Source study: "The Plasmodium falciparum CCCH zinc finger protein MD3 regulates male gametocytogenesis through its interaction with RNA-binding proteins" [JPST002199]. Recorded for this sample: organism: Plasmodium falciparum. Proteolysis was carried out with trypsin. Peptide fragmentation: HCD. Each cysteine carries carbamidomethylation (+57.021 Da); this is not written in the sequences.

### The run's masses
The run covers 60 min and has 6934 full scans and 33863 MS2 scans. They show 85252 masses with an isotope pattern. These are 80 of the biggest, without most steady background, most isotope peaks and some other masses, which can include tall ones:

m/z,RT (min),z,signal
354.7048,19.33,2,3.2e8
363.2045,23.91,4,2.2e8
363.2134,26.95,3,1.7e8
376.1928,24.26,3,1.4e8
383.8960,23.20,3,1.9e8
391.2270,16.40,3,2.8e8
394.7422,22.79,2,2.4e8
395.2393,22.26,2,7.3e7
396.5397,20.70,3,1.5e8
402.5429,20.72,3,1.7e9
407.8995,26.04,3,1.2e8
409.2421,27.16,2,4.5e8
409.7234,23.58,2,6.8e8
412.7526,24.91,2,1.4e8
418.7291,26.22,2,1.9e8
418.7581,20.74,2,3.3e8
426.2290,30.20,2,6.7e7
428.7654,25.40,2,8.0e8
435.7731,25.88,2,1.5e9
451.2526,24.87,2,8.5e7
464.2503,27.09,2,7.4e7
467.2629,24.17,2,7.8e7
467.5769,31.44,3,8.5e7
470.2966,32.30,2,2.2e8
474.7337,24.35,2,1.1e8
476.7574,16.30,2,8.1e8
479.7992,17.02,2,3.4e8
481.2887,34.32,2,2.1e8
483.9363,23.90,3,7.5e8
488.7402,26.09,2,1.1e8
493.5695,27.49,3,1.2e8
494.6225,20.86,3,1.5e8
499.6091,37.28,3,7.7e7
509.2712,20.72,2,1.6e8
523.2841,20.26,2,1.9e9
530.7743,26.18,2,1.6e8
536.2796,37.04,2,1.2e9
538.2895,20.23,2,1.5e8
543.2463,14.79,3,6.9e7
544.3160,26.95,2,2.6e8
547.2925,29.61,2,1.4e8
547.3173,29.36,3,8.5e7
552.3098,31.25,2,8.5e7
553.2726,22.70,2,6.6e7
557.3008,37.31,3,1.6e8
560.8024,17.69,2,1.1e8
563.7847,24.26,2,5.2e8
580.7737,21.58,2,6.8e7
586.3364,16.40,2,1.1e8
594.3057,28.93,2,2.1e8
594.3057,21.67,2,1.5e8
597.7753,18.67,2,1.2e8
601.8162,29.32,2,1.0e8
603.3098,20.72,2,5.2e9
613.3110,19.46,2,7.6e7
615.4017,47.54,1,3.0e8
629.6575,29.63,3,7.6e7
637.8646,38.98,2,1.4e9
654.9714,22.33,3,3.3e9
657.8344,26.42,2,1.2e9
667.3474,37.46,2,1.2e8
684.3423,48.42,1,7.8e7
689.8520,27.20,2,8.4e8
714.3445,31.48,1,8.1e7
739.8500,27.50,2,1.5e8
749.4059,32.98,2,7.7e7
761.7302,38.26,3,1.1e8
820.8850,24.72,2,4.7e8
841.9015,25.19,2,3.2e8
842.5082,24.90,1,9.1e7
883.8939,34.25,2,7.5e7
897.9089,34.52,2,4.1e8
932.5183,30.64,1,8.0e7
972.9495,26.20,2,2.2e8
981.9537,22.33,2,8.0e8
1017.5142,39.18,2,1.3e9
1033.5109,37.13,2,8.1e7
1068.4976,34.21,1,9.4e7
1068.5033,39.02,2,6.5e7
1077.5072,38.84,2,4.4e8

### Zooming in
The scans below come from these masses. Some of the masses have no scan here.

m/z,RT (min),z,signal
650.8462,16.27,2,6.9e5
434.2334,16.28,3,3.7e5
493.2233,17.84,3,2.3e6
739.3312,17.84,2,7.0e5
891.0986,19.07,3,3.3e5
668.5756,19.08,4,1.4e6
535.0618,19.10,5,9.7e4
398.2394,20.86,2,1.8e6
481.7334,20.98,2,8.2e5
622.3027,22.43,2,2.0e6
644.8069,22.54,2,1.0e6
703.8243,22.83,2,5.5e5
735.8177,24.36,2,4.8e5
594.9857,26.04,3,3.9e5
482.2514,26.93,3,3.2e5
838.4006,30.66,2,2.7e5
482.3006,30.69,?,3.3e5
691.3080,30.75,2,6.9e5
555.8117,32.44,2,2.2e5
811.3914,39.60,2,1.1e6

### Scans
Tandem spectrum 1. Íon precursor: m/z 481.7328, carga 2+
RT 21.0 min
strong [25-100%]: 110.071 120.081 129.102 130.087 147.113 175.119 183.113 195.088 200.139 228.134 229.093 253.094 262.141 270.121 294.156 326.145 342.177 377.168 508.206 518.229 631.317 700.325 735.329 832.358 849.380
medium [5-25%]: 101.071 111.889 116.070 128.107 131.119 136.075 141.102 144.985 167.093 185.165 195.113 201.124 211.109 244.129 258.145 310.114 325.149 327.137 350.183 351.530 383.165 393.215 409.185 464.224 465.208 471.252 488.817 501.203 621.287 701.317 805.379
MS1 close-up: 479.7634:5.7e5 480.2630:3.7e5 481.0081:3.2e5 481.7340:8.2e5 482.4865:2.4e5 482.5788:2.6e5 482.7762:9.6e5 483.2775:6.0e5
Explained peaks: 147.113 = y1, 262.141 = y2, 377.168 = y3, 508.206 = y4, 621.287 = y5, 735.329 = y6, 849.380 = y7, 228.134 = b2, 342.177 = b3, 701.317 = b6, 129.102 = y1-H2O, 130.087 = y1-NH3, 244.129 = y2-H2O, 832.358 = y7-NH3, 211.109 = b2-NH3, 325.149 = b3-NH3, 200.139 = a2
Potential peptides:
1. INNIMDDK (99%)

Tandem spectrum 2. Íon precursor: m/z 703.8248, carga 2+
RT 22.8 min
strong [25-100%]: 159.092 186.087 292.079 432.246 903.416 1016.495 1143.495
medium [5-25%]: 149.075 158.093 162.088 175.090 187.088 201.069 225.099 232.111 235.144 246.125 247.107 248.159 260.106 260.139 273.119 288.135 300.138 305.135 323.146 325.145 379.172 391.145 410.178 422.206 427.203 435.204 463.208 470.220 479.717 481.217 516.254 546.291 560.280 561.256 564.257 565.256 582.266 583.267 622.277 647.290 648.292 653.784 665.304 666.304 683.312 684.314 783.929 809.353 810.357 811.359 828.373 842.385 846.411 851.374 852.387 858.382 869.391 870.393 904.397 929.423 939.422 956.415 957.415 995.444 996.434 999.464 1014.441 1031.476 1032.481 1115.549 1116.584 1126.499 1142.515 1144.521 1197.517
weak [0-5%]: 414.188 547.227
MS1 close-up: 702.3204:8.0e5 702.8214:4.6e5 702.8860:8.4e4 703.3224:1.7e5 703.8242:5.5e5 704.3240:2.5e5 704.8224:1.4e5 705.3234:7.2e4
Explained peaks: 248.159 = y2, 432.246 = y4, 546.291 = y5, 846.411 = y8, 903.416 = y9, 1016.495 = y10, 1115.549 = y11, 292.079 = b2, 391.145 = b3, 561.256 = b5, 828.373 = y8-H2O, 999.464 = y10-NH3
Potential peptides:
1. MCVLGGNENPSTK (99%)

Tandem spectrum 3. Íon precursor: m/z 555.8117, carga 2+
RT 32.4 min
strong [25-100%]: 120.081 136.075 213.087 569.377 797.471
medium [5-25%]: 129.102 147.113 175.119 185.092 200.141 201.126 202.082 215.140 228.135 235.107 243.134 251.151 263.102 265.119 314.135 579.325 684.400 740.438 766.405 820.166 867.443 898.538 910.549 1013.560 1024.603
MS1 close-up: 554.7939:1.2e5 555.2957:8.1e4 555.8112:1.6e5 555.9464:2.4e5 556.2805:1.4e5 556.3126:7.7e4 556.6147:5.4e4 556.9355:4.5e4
Explained peaks: 175.119 = y1, 569.377 = y5, 684.400 = y6, 898.538 = y8, 1013.560 = y9, 213.087 = b2, 314.135 = b3, 185.092 = a2
Potential peptides:
1. PDTLDPALLR (50%)
2. PDTLDPALIR (50%)
The I/L forms fit the peaks equally well.

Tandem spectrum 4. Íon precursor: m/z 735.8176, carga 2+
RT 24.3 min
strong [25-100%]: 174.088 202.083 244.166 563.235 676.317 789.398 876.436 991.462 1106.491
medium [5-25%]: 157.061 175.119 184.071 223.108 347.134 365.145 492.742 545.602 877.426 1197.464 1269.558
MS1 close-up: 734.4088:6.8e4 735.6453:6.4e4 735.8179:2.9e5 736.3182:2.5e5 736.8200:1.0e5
Explained peaks: 175.119 = y1, 563.235 = y4, 676.317 = y5, 789.398 = y6, 876.436 = y7, 991.462 = y8, 1106.491 = y9, 1269.558 = y10, 202.083 = b2, 365.145 = b3, 184.071 = b2-H2O, 347.134 = b3-H2O, 174.088 = a2
Potential peptides:
1. NSYDDSILCNNR (99%)

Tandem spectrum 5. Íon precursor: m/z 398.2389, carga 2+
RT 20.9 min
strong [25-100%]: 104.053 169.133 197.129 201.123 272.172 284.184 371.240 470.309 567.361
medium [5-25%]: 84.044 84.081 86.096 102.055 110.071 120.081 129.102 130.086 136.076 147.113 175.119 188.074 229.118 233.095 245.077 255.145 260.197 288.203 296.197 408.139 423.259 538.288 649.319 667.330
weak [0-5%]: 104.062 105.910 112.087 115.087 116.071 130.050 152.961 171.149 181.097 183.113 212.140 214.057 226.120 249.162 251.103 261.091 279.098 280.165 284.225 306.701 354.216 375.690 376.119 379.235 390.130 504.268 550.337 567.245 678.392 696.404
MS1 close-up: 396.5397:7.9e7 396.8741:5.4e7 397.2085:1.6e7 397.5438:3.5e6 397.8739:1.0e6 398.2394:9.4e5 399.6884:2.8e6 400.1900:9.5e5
Explained peaks: 175.119 = y1, 272.172 = y2, 371.240 = y3, 470.309 = y4, 567.361 = y5, 284.184 = y5++, 696.404 = y6, 229.118 = b2, 255.145 = y2-NH3, 354.216 = y3-NH3, 550.337 = y5-NH3, 678.392 = y6-H2O, 201.123 = a2, 169.133 = PV-CO internal, 197.129 = PV internal, 296.197 = PVV internal, 84.044 = immonium E-H2O, 102.055 = immonium E, 112.087 = immonium R-NH3
Potential peptides:
1. VEPVVPR (98%)

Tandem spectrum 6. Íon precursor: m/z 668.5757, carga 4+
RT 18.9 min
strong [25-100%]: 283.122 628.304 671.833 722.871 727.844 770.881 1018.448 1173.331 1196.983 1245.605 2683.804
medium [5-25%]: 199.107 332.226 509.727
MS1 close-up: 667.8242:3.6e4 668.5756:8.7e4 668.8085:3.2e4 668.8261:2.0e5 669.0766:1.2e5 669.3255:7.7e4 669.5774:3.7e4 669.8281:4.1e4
Explained peaks: 332.226 = y3, 1245.605 = y12, 671.833 = y13++, 770.881 = y15++, 1018.448 = b10, 509.727 = b10++, 199.107 = PT internal
Potential peptides:
1. NKDAESSTGQIPTPTESSHGISDGKK (60%)

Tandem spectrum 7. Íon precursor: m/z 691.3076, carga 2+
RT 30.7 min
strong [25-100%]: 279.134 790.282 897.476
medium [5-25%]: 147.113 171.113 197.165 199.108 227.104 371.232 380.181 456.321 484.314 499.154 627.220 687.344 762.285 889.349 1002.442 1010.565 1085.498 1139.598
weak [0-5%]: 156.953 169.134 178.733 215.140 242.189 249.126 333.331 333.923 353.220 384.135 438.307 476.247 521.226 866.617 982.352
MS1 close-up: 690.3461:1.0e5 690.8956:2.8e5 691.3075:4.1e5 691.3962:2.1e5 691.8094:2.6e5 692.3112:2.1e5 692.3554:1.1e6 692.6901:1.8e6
Explained peaks: 279.134 = y2, 380.181 = y3, 384.135 = b3, 627.220 = b5, 790.282 = b6, 889.349 = b7, 1002.442 = b8, 762.285 = a6, 171.113 = TP-CO internal, 199.108 = TP internal, 215.140 = IT internal
Potential peptides:
1. MDHDQYVITPY (99%)

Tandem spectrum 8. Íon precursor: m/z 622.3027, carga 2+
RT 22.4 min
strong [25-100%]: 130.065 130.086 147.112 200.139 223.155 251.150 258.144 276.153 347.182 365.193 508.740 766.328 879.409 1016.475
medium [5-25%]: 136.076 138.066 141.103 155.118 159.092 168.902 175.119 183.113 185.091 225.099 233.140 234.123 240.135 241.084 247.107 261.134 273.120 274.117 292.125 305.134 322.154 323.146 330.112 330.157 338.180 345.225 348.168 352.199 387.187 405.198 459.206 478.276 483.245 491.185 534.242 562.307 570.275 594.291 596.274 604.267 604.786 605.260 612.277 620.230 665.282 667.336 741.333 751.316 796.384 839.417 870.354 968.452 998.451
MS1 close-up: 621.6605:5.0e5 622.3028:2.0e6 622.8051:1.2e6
Explained peaks: 147.112 = y1, 276.153 = y2, 405.198 = y3, 534.242 = y4, 665.282 = y5, 766.328 = y6, 879.409 = y7, 1016.475 = y8, 508.740 = y8++, 365.193 = b3, 478.276 = b4, 839.417 = b7, 968.452 = b8, 130.086 = y1-NH3, 258.144 = y2-H2O, 387.187 = y3-H2O, 998.451 = y8-H2O, 347.182 = b3-H2O, 348.168 = b3-NH3, 562.307 = b5-NH3, 200.139 = a2, 223.155 = IH-CO internal, 251.150 = IH internal, 352.199 = HIT internal, 491.185 = TMEE internal
Potential peptides:
1. NIHITMEEEK (99%)

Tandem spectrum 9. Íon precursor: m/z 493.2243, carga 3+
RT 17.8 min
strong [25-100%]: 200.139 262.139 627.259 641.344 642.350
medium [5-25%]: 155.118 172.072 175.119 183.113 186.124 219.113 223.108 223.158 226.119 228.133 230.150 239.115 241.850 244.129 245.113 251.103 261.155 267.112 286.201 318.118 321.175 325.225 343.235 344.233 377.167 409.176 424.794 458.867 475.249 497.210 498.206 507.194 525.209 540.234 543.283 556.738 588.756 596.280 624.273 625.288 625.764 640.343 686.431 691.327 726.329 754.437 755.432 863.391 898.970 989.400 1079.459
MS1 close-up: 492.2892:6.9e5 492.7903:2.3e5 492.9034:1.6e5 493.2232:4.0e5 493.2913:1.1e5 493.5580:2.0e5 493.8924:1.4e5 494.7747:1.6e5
Explained peaks: 262.139 = y2, 377.167 = y3, 540.234 = y4, 627.259 = y5, 726.329 = y6, 863.391 = y7, 1079.459 = y9, 625.764 = y11++, 228.133 = b2, 244.129 = y2-H2O, 245.113 = y2-NH3, 200.139 = a2, 172.072 = GN internal, 223.108 = SY-CO internal, 239.115 = TH internal, 251.103 = SY internal
Potential peptides:
1. NIGNDTHVSYDDK (99%)

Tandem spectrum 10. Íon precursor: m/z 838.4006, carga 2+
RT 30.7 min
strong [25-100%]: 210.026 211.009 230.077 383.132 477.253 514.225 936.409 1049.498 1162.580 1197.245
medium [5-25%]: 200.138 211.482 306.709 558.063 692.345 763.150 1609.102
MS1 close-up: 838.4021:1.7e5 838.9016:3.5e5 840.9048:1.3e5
Explained peaks: 477.253 = y4, 692.345 = y6, 936.409 = y8, 1049.498 = y9, 1162.580 = y10, 230.077 = b2, 514.225 = b5, 383.132 = b4-H2O
Potential peptides:
1. DNGNIIIEDTNGLCK (90%)

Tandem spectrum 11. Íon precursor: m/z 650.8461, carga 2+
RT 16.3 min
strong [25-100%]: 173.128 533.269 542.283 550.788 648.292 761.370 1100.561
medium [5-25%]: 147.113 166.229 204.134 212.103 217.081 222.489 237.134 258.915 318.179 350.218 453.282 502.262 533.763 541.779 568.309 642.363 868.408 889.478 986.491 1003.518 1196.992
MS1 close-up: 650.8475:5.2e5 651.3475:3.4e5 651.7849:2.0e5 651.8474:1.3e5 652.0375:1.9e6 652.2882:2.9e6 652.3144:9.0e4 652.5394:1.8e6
Explained peaks: 147.113 = y1, 204.134 = y2, 318.179 = y3, 533.269 = y5, 648.292 = y6, 761.370 = y7, 889.478 = y8, 1003.518 = y9, 502.262 = y9++, 1100.561 = y10, 550.788 = y10++, 986.491 = y9-NH3, 541.779 = y10-H2O++, 542.283 = y10-NH3++, 173.128 = a2, 212.103 = PN internal, 453.282 = IPNK internal, 568.309 = PNKLD internal
Potential peptides:
1. SIPNKLDSQNGK (99%)

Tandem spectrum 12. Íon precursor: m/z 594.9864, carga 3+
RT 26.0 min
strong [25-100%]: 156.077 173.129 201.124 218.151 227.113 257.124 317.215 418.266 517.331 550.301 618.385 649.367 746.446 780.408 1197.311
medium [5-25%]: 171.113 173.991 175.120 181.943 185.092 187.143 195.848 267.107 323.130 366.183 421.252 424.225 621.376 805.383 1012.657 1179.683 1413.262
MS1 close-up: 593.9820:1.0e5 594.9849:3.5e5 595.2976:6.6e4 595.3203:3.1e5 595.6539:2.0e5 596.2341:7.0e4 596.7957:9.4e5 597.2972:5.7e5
Explained peaks: 218.151 = y2, 317.215 = y3, 418.266 = y4, 517.331 = y5, 618.385 = y6, 746.446 = y7, 171.113 = b2, 421.252 = b4, 550.301 = b5, 649.367 = b6, 780.408 = b7, 201.124 = y2-NH3, 621.376 = a6, 257.124 = QQ internal, 267.107 = HE internal
Potential peptides:
1. VAIHEVMEQQTVTVAK (99%)

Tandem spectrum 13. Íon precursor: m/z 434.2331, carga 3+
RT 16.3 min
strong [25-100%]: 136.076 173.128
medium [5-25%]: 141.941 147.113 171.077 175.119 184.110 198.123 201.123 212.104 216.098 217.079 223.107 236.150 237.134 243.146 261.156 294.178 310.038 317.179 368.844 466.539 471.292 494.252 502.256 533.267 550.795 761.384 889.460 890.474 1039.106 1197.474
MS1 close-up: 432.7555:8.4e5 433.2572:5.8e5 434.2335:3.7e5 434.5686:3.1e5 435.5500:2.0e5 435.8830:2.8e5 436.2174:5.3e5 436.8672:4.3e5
Same neutral mass as scan 11, at another charge and at about the same time. Recurring here: scan 11's y1, y5, y7, y8, y9++ and y10++.
Explained peaks: 147.113 = y1, 533.267 = y5, 761.384 = y7, 889.460 = y8, 502.256 = y9++, 550.795 = y10++, 201.123 = b2, 173.128 = a2, 184.110 = PN-CO internal, 212.104 = PN internal, 216.098 = SQ internal, 243.146 = NK internal
Potential peptides:
1. SIPNKLDSQNGK (99%)

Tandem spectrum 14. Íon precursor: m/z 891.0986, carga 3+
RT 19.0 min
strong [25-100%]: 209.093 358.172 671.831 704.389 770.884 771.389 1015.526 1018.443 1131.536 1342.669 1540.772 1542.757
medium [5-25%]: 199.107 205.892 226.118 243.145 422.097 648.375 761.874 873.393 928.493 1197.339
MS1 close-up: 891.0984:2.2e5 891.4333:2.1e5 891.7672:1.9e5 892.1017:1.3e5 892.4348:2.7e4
Explained peaks: 704.389 = y7, 928.493 = y9, 1015.526 = y10, 1342.669 = y13, 671.831 = y13++, 1540.772 = y15, 770.884 = y15++, 243.145 = b2, 358.172 = b3, 1018.443 = b10, 1131.536 = b11, 761.874 = y15-H2O++, 226.118 = b2-NH3, 199.107 = PT internal, 771.389 = y15++ isotope
Potential peptides:
1. NKDAESSTGQIPTPTESSHGISDGKK (90%)

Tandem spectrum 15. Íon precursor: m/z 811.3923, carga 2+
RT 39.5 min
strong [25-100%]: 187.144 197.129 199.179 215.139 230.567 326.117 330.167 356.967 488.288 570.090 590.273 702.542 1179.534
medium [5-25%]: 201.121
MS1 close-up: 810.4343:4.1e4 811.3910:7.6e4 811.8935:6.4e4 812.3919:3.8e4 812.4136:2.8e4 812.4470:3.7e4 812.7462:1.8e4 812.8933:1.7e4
Explained peaks: 488.288 = y4, 1179.534 = y10, 590.273 = y10++, 215.139 = b2, 197.129 = b2-H2O, 187.144 = a2, 330.167 = TLD internal
Potential peptides:
1. LTLDPSMMNMLNNK (60%)

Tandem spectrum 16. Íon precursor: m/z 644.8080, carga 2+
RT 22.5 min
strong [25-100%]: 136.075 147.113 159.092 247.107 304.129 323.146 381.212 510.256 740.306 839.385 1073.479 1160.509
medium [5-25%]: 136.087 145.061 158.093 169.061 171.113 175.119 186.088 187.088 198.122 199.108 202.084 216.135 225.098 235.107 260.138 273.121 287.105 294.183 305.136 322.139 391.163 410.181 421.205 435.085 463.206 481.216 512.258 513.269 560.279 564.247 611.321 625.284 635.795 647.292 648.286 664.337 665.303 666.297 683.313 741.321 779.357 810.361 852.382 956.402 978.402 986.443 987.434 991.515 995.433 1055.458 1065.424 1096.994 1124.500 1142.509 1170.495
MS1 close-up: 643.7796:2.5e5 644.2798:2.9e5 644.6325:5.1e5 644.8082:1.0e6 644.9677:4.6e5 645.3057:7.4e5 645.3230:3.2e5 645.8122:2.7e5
Explained peaks: 147.113 = y1, 294.183 = y2, 381.212 = y3, 510.256 = y4, 625.284 = y5, 740.306 = y6, 839.385 = y7, 986.443 = y8, 1073.479 = y9, 1160.509 = y10, 216.135 = b2, 664.337 = b6, 779.357 = b7, 995.433 = b9, 1142.509 = b10, 1055.458 = y9-H2O, 198.122 = b2-H2O, 199.108 = b2-NH3, 647.292 = b6-NH3, 978.402 = b9-NH3, 1124.500 = b10-H2O, 635.795 = precursor-H2O++, 304.129 = SSF-H2O internal, 322.139 = SSF internal, 421.205 = SSFV internal
Potential peptides:
1. KSSFVDDESFK (99%)

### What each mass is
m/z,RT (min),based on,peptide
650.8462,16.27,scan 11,SIPNKLDSQNGK
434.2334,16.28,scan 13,SIPNKLDSQNGK
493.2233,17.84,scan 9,NIGNDTHVSYDDK
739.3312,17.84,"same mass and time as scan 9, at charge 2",NIGNDTHVSYDDK
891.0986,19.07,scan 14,NKDAESSTGQIPTPTESSHGISDGKK
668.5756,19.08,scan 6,NKDAESSTGQIPTPTESSHGISDGKK (uncertain)
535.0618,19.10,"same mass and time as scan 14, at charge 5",NKDAESSTGQIPTPTESSHGISDGKK
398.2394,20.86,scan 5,VEPVVPR
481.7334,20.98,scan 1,INNIMDDK
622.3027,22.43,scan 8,NIHITMEEEK
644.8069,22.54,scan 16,KSSFVDDESFK
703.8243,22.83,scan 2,MCVLGGNENPSTK
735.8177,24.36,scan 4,NSYDDSILCNNR
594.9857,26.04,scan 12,VAIHEVMEQQTVTVAK
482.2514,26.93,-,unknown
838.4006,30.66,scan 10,DNGNIIIEDTNGLCK
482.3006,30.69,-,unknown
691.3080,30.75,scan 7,MDHDQYVITPY
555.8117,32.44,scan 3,PDTLDPALLR (I or L uncertain)
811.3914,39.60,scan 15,LTLDPSMMNMLNNK (uncertain)